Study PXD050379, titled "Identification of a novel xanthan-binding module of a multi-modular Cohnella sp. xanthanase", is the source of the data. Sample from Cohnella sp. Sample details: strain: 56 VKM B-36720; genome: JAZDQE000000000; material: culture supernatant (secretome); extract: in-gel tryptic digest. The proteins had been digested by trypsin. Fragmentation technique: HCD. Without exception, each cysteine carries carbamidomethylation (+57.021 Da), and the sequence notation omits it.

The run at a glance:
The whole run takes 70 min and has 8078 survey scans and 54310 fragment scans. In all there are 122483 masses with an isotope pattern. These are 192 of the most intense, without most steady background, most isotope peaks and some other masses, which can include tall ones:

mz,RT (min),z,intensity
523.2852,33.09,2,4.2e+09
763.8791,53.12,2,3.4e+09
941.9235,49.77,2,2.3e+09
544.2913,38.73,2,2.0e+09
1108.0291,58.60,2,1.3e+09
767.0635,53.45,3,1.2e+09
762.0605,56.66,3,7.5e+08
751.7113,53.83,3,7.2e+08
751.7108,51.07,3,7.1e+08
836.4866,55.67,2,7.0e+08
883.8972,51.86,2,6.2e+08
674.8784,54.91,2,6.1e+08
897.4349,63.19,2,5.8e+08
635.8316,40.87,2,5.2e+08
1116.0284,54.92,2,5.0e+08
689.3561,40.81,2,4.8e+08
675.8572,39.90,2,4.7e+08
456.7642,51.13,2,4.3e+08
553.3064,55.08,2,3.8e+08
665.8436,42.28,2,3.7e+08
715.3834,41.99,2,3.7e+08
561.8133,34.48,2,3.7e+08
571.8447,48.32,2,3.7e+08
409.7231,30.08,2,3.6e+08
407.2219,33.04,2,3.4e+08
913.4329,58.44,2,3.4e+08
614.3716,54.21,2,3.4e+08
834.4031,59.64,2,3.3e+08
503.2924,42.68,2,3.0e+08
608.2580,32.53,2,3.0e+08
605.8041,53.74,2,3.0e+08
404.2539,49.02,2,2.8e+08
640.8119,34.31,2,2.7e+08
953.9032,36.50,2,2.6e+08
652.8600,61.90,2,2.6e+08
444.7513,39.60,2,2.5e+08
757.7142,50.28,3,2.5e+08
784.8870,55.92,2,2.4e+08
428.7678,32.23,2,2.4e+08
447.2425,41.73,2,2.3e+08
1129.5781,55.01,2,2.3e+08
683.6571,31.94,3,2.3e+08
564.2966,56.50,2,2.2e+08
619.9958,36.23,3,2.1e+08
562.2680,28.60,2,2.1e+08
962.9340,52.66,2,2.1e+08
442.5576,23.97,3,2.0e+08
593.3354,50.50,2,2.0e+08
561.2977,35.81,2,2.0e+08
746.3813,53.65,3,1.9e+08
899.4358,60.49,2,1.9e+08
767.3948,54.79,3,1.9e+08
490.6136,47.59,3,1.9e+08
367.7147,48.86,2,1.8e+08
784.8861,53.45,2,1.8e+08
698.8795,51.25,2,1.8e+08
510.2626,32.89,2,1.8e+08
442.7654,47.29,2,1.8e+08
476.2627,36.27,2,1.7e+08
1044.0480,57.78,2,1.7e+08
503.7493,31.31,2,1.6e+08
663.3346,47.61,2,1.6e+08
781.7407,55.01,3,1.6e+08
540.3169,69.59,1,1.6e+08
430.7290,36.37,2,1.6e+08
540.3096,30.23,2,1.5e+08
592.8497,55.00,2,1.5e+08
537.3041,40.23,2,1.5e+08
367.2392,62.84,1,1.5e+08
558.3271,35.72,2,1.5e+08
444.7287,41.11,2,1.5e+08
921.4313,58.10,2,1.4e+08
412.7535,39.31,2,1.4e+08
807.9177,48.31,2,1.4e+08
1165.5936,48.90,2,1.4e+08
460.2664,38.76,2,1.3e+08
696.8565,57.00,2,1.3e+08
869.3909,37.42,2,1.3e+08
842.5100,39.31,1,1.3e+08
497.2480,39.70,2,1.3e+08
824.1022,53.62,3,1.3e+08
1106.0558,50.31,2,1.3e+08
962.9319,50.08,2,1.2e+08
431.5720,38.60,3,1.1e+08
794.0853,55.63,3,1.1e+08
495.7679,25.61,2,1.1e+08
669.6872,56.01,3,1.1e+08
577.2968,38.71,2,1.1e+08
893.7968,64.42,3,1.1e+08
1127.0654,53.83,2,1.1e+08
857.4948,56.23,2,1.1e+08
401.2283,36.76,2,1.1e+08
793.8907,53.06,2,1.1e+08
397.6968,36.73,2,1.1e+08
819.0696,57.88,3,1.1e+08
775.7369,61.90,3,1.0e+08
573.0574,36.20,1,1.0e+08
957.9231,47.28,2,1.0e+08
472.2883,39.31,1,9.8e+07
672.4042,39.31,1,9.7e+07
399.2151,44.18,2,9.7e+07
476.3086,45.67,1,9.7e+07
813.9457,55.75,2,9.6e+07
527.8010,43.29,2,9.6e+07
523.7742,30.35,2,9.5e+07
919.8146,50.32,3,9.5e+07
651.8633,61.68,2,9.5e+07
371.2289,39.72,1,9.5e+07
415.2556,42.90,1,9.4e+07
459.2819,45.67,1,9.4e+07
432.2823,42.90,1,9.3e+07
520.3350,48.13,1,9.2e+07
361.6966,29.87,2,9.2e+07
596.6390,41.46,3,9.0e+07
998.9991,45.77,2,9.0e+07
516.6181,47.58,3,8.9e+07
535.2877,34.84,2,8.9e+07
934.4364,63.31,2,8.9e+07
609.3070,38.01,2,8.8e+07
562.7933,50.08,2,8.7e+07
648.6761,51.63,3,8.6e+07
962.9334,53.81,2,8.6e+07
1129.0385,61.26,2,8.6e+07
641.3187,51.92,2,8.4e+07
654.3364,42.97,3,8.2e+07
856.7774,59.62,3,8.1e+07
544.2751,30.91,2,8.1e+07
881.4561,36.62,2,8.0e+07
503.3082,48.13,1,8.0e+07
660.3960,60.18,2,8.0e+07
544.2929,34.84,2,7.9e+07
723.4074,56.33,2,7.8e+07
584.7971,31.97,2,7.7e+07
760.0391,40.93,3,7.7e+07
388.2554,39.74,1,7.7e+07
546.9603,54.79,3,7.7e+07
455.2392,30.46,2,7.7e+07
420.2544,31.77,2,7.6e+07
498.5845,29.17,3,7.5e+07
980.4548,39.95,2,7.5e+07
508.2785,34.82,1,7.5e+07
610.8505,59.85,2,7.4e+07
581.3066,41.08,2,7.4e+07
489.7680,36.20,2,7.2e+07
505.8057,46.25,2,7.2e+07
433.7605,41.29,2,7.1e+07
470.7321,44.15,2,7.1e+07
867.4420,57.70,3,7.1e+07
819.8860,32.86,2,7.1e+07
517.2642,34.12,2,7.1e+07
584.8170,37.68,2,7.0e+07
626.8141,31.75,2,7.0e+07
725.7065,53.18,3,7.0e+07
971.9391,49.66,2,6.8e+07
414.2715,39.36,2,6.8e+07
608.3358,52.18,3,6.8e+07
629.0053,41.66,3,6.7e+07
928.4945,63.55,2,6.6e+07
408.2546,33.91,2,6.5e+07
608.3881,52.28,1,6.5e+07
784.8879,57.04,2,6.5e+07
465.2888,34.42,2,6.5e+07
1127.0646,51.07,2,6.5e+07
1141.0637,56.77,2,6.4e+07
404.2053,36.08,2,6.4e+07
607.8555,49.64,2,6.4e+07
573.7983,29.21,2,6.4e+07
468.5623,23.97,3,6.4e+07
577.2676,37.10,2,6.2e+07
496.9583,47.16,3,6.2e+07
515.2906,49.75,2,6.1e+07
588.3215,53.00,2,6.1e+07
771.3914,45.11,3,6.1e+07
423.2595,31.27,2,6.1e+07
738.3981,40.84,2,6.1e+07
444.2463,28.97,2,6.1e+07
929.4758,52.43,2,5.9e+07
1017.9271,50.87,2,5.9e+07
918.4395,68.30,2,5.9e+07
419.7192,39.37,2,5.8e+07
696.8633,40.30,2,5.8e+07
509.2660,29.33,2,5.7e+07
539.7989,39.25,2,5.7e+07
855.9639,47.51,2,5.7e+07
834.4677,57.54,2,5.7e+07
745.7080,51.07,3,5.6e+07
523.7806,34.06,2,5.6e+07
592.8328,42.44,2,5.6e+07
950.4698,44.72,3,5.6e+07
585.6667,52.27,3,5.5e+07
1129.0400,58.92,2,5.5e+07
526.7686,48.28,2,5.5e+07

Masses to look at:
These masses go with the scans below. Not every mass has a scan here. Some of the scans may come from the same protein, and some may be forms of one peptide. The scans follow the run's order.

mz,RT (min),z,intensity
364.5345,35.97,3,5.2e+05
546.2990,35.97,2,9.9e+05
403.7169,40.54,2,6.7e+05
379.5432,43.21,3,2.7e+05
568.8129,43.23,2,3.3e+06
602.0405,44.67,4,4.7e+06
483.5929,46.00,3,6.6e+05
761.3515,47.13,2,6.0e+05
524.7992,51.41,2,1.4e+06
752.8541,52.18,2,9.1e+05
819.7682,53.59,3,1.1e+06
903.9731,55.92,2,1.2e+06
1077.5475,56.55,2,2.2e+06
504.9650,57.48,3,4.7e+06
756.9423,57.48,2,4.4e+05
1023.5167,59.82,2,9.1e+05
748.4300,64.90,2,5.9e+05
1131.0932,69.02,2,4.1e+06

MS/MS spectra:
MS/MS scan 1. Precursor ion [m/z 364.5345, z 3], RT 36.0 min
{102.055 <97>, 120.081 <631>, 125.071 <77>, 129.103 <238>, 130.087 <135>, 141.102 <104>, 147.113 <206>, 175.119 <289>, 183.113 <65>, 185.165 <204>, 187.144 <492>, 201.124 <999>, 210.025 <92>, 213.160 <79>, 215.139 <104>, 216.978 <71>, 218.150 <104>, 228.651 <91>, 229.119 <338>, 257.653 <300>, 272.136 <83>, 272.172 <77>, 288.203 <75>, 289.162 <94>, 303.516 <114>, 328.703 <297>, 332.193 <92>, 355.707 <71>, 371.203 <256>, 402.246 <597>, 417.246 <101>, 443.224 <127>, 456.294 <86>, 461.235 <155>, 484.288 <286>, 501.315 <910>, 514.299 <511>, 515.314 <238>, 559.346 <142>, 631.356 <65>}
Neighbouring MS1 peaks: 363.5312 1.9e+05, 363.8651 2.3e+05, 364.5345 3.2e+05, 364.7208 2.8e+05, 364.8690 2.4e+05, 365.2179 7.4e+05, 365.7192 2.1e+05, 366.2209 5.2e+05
Ions assigned: 201.124 = y_2-NH3 | 120.081 = immonium F | 484.288 = b_4 | 371.203 = b_3 | 129.103 = y_1-H2O | 147.113 = y_1 | 461.235 = y_4 | 130.087 = y_1-NH3 | 443.224 = y_4-H2O | 218.150 = y_2 | 102.055 = immonium E | 332.193 = y_3 | 456.294 = a_4 | 631.356 = b_5
Candidate: VRDLFENAK, probability 0.99

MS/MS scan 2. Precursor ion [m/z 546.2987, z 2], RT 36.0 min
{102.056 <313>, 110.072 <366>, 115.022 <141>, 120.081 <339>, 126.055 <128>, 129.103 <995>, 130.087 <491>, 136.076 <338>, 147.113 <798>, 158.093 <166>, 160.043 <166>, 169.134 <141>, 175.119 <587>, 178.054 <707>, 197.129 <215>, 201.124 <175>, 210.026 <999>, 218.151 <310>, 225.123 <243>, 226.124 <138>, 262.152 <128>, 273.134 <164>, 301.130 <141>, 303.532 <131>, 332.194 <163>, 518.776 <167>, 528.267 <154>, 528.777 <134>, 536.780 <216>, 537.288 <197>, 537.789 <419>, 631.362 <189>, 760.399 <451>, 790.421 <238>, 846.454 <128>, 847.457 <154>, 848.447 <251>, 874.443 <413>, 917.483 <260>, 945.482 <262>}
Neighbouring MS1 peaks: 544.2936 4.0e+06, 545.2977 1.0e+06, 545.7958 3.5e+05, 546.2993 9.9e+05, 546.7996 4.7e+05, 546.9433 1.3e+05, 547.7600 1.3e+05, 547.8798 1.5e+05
The same neutral mass as scan 1, at another charge and at about the same time. Shared peaks include that scan's b_5, y_1, y_2 and y_3.
Ions assigned: 129.103 = y_1-H2O | 147.113 = y_1 | 130.087 = y_1-NH3 | 760.399 = b_6 | 537.789 = precursor-NH3²⁺ | 874.443 = b_7 | 120.081 = immonium F | 102.056 = immonium E | 218.151 = y_2 | 945.482 = b_8 | 917.483 = a_8 | 537.288 = precursor-H2O²⁺ | 631.362 = b_5 | 201.124 = y_2-NH3 | 332.194 = y_3 | 846.454 = a_7
Candidate: VRDLFENAK, probability 0.99

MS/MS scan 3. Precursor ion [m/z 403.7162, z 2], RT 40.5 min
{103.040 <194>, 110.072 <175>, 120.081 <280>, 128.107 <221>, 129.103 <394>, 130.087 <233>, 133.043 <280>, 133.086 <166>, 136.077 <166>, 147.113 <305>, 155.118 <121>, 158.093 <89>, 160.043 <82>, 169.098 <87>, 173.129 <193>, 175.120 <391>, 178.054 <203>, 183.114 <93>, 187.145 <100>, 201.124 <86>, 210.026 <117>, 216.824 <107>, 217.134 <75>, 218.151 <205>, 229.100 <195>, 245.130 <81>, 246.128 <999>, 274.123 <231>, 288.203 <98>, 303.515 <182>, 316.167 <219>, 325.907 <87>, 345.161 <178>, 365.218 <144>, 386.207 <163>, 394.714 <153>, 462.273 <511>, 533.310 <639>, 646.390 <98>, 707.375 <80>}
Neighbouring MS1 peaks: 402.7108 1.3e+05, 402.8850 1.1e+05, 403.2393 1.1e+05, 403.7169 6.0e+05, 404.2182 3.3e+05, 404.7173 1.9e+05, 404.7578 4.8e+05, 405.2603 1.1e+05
Ions assigned: 246.128 = a_2 | 533.310 = y_5 | 462.273 = y_4 | 129.103 = y_1-H2O | 147.113 = y_1 | 133.043 = a_1 | 120.081 = immonium F | 130.087 = y_1-NH3 | 274.123 = b_2 | 316.167 = APF internal | 218.151 = y_2 | 345.161 = b_3 | 394.714 = precursor-H2O²⁺ | 365.218 = y_3 | 646.390 = y_6 | 169.098 = AP internal | 201.124 = y_2-NH3 | 245.130 = PF internal | 217.134 = PF-CO internal
Candidate: CLAPFAK, probability 0.99

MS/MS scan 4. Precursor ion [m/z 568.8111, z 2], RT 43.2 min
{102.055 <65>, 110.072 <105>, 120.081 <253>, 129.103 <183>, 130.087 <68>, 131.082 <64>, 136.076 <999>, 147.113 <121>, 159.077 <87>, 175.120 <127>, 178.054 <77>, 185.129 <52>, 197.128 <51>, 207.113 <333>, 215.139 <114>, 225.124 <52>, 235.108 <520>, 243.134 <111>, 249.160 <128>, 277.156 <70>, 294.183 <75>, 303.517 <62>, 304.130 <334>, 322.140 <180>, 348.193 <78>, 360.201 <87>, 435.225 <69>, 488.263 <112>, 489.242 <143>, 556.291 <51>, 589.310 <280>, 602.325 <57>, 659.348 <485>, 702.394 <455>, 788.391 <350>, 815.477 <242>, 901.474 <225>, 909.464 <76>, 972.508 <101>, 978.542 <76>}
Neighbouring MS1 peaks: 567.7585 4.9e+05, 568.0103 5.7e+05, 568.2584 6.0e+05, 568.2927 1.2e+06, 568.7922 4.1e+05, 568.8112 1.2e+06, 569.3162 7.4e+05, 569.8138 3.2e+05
Ions assigned: 136.076 = immonium Y | 702.394 = y_6 | 304.130 = b_3-H2O | 589.310 = y_5 | 120.081 = immonium F | 815.477 = y_7 | 129.103 = y_1-H2O | 322.140 = b_3 | 147.113 = y_1 | 215.139 = LT internal | 488.263 = y_4 | 110.072 = immonium H | 159.077 = b_2 | 978.542 = y_8 | 294.183 = y_2 | 277.156 = y_2-NH3 | 435.225 = b_4 | 130.087 = y_1-NH3 | 131.082 = a_2 | 197.128 = LT-H2O internal
Candidate: GTYLLTGHFK, probability 0.99

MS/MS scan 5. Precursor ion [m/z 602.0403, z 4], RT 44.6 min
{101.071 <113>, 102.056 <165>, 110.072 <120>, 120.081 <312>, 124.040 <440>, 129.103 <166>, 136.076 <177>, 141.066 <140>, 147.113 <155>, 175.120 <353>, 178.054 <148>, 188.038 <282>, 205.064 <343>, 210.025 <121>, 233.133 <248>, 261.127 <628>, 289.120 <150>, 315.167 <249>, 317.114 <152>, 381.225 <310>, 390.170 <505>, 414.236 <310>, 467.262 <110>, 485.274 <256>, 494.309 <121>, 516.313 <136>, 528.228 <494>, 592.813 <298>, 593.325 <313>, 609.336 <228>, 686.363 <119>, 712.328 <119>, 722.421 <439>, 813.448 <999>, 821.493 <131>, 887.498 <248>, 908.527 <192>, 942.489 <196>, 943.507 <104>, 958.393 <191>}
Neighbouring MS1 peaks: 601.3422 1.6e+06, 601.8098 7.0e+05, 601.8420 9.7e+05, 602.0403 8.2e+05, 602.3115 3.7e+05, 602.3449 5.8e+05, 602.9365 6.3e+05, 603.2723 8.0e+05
Ions assigned: 722.421 = y_6 | 205.064 = b_2 | 381.225 = y_3 | 315.167 = QSV internal | 609.336 = y_5 | 908.527 = y_8 | 136.076 = immonium Y | 129.103 = y_1-H2O | 147.113 = y_1 | 141.066 = b_2-CH4SO | 821.493 = y_7 | 494.309 = y_4 | 110.072 = immonium H | 101.071 = immonium Q
Candidate: GM[Oxidation]MTTIHSYTNDQSVLDLPHK via the M+1 peak, probability 0.85

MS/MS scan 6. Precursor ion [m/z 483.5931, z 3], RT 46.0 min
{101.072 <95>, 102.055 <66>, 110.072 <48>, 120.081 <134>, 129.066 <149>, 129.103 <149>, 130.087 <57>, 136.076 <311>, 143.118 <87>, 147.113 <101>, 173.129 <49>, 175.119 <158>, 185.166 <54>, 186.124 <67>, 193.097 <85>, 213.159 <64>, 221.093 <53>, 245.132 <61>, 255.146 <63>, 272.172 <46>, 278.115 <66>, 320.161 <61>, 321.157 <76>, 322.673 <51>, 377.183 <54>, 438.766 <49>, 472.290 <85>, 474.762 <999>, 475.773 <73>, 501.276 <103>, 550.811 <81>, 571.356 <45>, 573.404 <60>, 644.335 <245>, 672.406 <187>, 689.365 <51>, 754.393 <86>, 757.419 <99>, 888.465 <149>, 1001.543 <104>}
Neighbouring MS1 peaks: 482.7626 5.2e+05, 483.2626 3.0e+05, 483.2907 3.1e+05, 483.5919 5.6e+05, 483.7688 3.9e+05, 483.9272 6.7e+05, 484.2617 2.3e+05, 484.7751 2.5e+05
Ions assigned: 136.076 = immonium Y | 644.335 = y_5 | 175.119 = y_1 | 129.066 = b_2 | 888.465 = y_7 | 1001.543 = y_8 | 501.276 = y_8²⁺ | 757.419 = y_6 | 101.072 = a_2 | 550.811 = y_9²⁺ | 102.055 = immonium E | 278.115 = GGY internal | 320.161 = GYV internal | 377.183 = GGYV internal | 322.673 = y_5²⁺ | 689.365 = y_12²⁺
Candidate: AGGYVIMLPKEDR, probability 0.99

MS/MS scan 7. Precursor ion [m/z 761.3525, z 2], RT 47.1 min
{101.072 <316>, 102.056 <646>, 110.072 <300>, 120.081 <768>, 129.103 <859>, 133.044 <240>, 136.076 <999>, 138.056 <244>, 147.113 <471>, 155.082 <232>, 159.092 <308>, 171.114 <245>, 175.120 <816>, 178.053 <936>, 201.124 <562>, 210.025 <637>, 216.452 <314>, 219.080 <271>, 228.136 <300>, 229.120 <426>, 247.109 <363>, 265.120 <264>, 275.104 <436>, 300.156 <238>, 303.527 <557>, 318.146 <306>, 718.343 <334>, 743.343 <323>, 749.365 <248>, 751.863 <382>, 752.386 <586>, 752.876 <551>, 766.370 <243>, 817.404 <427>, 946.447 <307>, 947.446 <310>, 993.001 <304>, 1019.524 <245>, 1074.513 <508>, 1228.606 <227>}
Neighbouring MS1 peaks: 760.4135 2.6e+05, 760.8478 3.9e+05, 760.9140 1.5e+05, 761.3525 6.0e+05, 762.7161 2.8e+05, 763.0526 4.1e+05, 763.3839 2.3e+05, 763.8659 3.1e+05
Ions assigned: 175.120 = y_1 | 102.056 = immonium E | 201.124 = a_2 | 1074.513 = y_9 | 817.404 = y_7 | 229.120 = b_2 | 718.343 = y_6 | 101.072 = immonium Q | 947.446 = y_8 iso1 | 946.447 = y_8 | 300.156 = b_3
Candidate: DIAM[Oxidation]QEVDEAIDR via the M+1 peak, probability 0.99

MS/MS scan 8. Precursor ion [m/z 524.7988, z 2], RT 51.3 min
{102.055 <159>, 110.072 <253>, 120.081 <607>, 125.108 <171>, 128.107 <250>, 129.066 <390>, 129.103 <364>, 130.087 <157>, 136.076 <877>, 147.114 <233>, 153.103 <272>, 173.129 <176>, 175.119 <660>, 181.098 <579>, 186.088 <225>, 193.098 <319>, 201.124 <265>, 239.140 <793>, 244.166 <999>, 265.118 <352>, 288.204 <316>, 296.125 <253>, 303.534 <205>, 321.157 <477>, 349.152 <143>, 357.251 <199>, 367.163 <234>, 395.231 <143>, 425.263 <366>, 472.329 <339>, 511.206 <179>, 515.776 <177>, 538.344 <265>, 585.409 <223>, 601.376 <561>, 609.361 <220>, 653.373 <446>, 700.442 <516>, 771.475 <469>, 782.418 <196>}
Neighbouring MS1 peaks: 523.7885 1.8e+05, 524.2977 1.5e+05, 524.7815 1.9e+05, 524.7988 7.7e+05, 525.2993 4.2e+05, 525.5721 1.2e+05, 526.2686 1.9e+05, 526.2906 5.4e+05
Against scan 6, the neutral mass is about 400.17 Da lighter. Shared peaks include scan 6's b_2. Moved by the same mass: scan 6's y_5 to 244.166 (y_2 here), y_6 to 357.251 (y_3 here), y_8 to 601.376 (y_5 here).
Ions assigned: 244.166 = y_2 | 136.076 = immonium Y | 601.376 = y_5 | 700.442 = y_6 | 321.157 = a_4 | 129.066 = b_2 | 129.103 = y_1-H2O | 147.114 = y_1 | 186.088 = b_3 | 357.251 = y_3 | 130.087 = y_1-NH3 | 349.152 = b_4
Candidate: AGGYVIMLPK, probability 0.99

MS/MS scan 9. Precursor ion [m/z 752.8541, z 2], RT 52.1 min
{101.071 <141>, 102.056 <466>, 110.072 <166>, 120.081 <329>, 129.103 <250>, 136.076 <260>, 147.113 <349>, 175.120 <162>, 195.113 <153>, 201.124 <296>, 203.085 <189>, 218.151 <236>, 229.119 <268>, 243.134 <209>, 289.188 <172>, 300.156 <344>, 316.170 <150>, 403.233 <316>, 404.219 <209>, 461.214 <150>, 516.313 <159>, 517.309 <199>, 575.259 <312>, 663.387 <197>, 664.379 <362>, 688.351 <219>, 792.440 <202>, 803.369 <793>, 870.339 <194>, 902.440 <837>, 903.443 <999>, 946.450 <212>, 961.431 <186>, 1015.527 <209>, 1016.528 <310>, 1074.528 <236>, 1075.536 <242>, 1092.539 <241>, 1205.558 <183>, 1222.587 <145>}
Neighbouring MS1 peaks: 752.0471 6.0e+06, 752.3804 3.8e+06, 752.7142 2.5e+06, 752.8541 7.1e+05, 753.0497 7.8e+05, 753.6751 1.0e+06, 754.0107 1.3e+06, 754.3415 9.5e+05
Ions assigned: 102.056 = immonium E | 300.156 = b_3 | 403.233 = y_3 | 201.124 = a_2 | 229.119 = b_2 | 946.450 = y_8 | 1205.558 = y_10 | 175.120 = y_1 | 101.071 = immonium Q
Candidate: DIAMQEVDEAIDR, probability 0.90

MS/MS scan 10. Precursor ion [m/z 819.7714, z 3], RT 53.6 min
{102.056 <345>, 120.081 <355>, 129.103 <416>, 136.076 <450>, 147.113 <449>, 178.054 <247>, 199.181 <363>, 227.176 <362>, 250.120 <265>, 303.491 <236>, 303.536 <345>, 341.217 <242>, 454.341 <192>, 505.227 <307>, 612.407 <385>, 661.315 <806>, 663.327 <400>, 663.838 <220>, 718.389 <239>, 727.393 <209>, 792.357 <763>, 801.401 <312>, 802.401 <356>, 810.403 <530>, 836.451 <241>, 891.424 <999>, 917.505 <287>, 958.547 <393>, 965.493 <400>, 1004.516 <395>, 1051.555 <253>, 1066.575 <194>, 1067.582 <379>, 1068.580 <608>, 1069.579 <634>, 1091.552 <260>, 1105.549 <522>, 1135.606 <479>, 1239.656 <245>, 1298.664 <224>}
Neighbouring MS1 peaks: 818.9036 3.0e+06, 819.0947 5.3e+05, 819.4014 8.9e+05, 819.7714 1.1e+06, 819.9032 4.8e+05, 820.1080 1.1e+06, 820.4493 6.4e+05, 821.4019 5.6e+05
Ions assigned: 891.424 = y_8 | 661.315 = y_6 | 792.357 = y_7 | 1105.549 = y_10 | 147.113 = y_1 | 129.103 = y_1-H2O | 1004.516 = y_9 | 612.407 = b_6 | 102.056 = immonium E | 505.227 = y_4 | 1239.656 = b_12 | 718.389 = b_14-H2O²⁺ | 727.393 = b_14²⁺ | 454.341 = b_4
Candidate: KVIISAPATNEDITIVMGVNEDK, probability 0.90

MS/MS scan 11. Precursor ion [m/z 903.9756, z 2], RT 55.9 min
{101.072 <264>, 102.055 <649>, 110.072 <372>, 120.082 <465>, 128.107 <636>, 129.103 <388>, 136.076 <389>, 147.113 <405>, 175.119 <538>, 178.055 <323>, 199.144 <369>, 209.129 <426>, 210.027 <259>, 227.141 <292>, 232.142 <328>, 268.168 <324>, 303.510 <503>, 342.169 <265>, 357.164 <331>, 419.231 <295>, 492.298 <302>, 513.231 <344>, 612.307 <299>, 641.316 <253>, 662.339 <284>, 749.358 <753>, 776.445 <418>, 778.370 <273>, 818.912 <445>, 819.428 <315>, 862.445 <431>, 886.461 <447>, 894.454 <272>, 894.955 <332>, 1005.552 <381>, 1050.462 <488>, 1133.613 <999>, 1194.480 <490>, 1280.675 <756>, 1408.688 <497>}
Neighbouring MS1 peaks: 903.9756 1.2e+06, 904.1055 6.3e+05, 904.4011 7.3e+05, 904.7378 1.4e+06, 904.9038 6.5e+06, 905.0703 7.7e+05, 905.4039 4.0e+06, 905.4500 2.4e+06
Ions assigned: 1133.613 = y_11 | 1280.675 = y_12 | 175.119 = y_1 | 120.082 = immonium F | 818.912 = y_15²⁺ | 776.445 = y_7 | 1005.552 = y_9 | 894.955 = precursor-H2O²⁺ | 232.142 = y_2 | 268.168 = b_3 | 492.298 = y_4 | 101.072 = immonium Q
Candidate: LGPMQFGATQGQVFLGR, probability 0.99

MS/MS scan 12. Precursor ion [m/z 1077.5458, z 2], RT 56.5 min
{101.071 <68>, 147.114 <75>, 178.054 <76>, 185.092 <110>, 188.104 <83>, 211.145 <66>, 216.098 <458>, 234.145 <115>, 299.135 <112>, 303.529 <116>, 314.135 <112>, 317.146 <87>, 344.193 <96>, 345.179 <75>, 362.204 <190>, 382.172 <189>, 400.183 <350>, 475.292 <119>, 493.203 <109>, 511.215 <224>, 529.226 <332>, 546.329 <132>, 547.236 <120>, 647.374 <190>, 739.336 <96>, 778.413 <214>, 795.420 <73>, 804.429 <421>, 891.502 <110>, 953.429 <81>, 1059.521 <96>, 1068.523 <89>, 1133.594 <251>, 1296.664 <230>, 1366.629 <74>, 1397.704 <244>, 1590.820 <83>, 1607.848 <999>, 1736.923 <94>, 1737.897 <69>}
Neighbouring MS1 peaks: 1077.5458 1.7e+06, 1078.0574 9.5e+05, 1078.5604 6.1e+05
Ions assigned: 1607.848 = y_14 | 216.098 = b_2 | 804.429 = y_14²⁺ | 400.183 = b_4-H2O | 529.226 = b_5-H2O | 1133.594 = y_10 | 1397.704 = y_12 | 1296.664 = y_11 | 778.413 = y_7 | 362.204 = y_3 | 647.374 = y_6 | 546.329 = y_5 | 547.236 = b_5 | 475.292 = y_4 | 234.145 = y_2 | 299.135 = b_3-H2O | 891.502 = y_8 | 344.193 = y_3-H2O | 317.146 = b_3 | 1590.820 = y_14-NH3 | 188.104 = a_2 | 345.179 = y_3-NH3 | 147.114 = y_1 | 795.420 = y_14-H2O²⁺ | 101.071 = immonium Q | 211.145 = PL internal
Candidate: NTTTEPLTYNQLMTAIQSK, probability 0.99

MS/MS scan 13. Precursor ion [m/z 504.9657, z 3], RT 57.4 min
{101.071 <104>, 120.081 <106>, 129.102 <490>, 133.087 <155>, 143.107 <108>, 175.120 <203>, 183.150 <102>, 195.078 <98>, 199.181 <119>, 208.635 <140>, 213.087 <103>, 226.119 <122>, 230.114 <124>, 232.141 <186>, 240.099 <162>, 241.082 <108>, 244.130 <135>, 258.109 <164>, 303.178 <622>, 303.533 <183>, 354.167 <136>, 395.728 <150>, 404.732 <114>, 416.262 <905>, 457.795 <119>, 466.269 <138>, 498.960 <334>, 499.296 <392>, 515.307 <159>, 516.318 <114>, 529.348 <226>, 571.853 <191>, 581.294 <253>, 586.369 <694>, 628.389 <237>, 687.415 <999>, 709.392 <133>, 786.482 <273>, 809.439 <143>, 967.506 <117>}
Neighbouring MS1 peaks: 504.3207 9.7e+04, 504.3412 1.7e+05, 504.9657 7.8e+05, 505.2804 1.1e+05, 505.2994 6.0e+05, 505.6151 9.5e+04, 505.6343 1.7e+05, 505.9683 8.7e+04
Ions assigned: 687.415 = y_7 | 416.262 = y_4 | 586.369 = y_6 | 303.178 = y_3 | 499.296 = precursor-H2O³⁺ iso1 | 498.960 = precursor-H2O³⁺ | 786.482 = y_8 | 581.294 = b_5-H2O | 628.389 = y_12²⁺ | 529.348 = y_5 | 175.120 = y_1 | 571.853 = y_11²⁺ | 232.141 = y_2 | 258.109 = b_2 | 240.099 = b_2-H2O | 515.307 = y_10²⁺ | 809.439 = b_7-NH3 | 208.635 = y_4²⁺ | 466.269 = b_4-H2O | 354.167 = b_3-NH3 | 244.130 = DK internal | 709.392 = b_6-H2O | 230.114 = a_2 | 457.795 = y_9²⁺ | 967.506 = b_9-NH3 | 404.732 = b_7-H2O²⁺ | 241.082 = b_2-NH3 | 101.071 = a_1
Candidate: QELLDKVTGLLAGR, probability 0.99

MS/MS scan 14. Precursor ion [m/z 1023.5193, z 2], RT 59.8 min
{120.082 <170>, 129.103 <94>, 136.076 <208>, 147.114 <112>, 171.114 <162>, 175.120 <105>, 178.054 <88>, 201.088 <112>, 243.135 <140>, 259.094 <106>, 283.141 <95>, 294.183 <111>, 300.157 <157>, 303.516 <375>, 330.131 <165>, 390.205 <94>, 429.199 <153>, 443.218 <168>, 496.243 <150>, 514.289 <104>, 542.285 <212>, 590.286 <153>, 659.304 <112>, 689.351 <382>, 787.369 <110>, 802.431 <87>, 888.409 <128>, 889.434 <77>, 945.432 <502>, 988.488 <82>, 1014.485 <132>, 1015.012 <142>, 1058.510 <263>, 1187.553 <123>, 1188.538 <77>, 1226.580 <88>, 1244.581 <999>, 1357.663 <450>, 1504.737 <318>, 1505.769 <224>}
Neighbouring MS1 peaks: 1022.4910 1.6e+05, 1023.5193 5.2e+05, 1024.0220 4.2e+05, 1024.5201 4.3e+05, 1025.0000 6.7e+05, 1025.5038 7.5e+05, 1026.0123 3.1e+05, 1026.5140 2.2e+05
Ions assigned: 1244.581 = y_12 | 945.432 = y_9 | 1357.663 = y_13 | 689.351 = b_6 | 1504.737 = y_14 | 1058.510 = y_10 | 542.285 = b_5 | 136.076 = immonium Y | 120.082 = immonium F | 443.218 = AEEL internal | 330.131 = AEE internal | 171.114 = b_2 | 300.157 = b_3 | 429.199 = b_4 | 496.243 = y_4 | 1015.012 = precursor-NH3²⁺ | 243.135 = EL internal | 1014.485 = precursor-H2O²⁺ | 888.409 = y_8 | 1187.553 = y_11 | 659.304 = y_5 | 147.114 = y_1 | 201.088 = AE internal | 294.183 = y_2 | 787.369 = y_7 | 259.094 = EE internal | 514.289 = a_5 | 390.205 = ELF internal | 129.103 = y_1-H2O | 1226.580 = y_12-H2O | 802.431 = b_7 | 988.488 = b_9
Candidate: VAEELFIGEIGTGAYSDFK, probability 0.90

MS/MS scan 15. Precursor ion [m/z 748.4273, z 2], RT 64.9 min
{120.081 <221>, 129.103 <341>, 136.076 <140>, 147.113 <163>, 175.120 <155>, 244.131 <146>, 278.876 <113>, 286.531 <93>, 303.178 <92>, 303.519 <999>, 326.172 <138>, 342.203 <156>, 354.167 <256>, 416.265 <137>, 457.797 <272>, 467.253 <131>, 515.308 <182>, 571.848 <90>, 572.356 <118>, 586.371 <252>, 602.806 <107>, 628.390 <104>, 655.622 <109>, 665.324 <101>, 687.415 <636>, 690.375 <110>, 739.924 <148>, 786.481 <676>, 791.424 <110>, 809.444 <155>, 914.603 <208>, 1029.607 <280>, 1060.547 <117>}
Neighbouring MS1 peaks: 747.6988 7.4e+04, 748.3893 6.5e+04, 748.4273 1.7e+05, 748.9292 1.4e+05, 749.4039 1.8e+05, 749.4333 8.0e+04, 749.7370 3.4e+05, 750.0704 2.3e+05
Against scan 13, this peptide measures about 17.04 Da lighter. Recurring here: that scan's y_4, y_6, y_7, y_8, y_9²⁺, y_10²⁺, y_11²⁺ and y_12²⁺.
Ions assigned: 786.481 = y_8 | 687.415 = y_7 | 1029.607 = y_10 | 457.797 = y_9²⁺ | 354.167 = b_3 | 586.371 = y_6 | 515.308 = y_10²⁺ | 342.203 = LLD internal | 809.444 = b_7 | 175.120 = y_1 | 739.924 = precursor-NH3²⁺ | 244.131 = DK internal | 326.172 = a_3 | 416.265 = y_4 | 467.253 = b_4 | 791.424 = b_7-H2O | 628.390 = y_12²⁺ | 303.178 = y_3 | 571.848 = y_11²⁺
Candidate: [Gln->pyro-Glu]-QELLDKVTGLLAGR, probability 0.99

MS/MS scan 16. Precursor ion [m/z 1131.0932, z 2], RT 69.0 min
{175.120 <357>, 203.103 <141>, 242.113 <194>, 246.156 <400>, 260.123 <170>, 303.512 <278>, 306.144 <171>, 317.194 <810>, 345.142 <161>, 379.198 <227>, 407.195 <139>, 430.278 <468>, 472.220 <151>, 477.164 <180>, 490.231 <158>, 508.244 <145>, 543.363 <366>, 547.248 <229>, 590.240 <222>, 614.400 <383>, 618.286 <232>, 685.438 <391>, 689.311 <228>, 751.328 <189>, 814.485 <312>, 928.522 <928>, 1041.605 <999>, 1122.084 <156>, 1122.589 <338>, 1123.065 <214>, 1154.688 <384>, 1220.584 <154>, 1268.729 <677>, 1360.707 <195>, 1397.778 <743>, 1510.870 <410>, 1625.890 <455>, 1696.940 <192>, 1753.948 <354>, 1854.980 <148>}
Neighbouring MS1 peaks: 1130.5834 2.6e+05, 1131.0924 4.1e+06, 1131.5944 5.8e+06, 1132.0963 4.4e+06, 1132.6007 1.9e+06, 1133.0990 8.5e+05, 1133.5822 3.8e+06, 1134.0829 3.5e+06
Ions assigned: 1041.605 = y_10 | 928.522 = y_9 | 317.194 = y_3 | 1397.778 = y_13 | 1268.729 = y_12 | 430.278 = y_4 | 1625.890 = y_15 | 1510.870 = y_14 | 246.156 = y_2 | 685.438 = y_7 | 1154.688 = y_11 | 614.400 = y_6 | 543.363 = y_5 | 175.120 = y_1 | 1753.948 = y_17 | 1122.589 = precursor-NH3²⁺ | 814.485 = y_8 | 618.286 = b_7-H2O | 547.248 = b_6-H2O | 379.198 = a_4 | 242.113 = b_3-H2O | 1696.940 = y_16 | 751.328 = b_8 | 306.144 = TGF internal | 260.123 = b_3 | 345.142 = TGAD internal | 490.231 = b_5-H2O | 1122.084 = precursor-H2O²⁺ | 1220.584 = b_12 | 1854.980 = y_18 | 508.244 = b_5 | 203.103 = b_2 | 407.195 = b_4
Candidate: TTGFTGADLENLLNEAALLAAR, probability 0.99

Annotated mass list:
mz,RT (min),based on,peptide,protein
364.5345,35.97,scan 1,VRDLFENAK,ftsH
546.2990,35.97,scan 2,VRDLFENAK,ftsH
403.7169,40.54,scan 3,CLAPFAK,gap
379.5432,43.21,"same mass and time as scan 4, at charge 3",GTYLLTGHFK,ftsH
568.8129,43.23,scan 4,GTYLLTGHFK,ftsH
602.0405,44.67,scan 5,GM[Oxidation]MTTIHSYTNDQSVLDLPHK via the M+1 peak,gap
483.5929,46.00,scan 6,AGGYVIMLPKEDR,ftsH
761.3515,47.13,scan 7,DIAM[Oxidation]QEVDEAIDR via the M+1 peak,ftsH
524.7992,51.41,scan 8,AGGYVIMLPK,ftsH
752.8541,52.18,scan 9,DIAMQEVDEAIDR,ftsH
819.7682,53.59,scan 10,KVIISAPATNEDITIVMGVNEDK,gap
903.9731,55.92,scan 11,LGPMQFGATQGQVFLGR,ftsH
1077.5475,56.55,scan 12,NTTTEPLTYNQLMTAIQSK,ftsH
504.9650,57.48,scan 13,QELLDKVTGLLAGR,ftsH
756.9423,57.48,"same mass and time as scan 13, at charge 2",QELLDKVTGLLAGR,ftsH
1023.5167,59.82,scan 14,VAEELFIGEIGTGAYSDFK,ftsH
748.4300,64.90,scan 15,[Gln->pyro-Glu]-QELLDKVTGLLAGR,ftsH
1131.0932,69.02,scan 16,TTGFTGADLENLLNEAALLAAR,ftsH

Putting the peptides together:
- Scans 1, 2, 4, 6, 7, 8, 9, 11, 12, 13, 14, 15 and 16: 10 peptides of ATP-dependent zinc metalloprotease FtsH (ftsH, A0ABT6TR96, Cohnella hashimotonis). These scans cover residues 29-47, 59-68, 249-257, 369-390, 395-407, 458-470, 476-508 and 527-543 of its 672 residues.
- Scans 3, 5 and 10: 3 peptides of Glyceraldehyde-3-phosphate dehydrogenase (gap, A0ABT6TRD7, Cohnella hashimotonis). These scans cover residues 116-138, 156-162 and 173-193 of its 335 residues.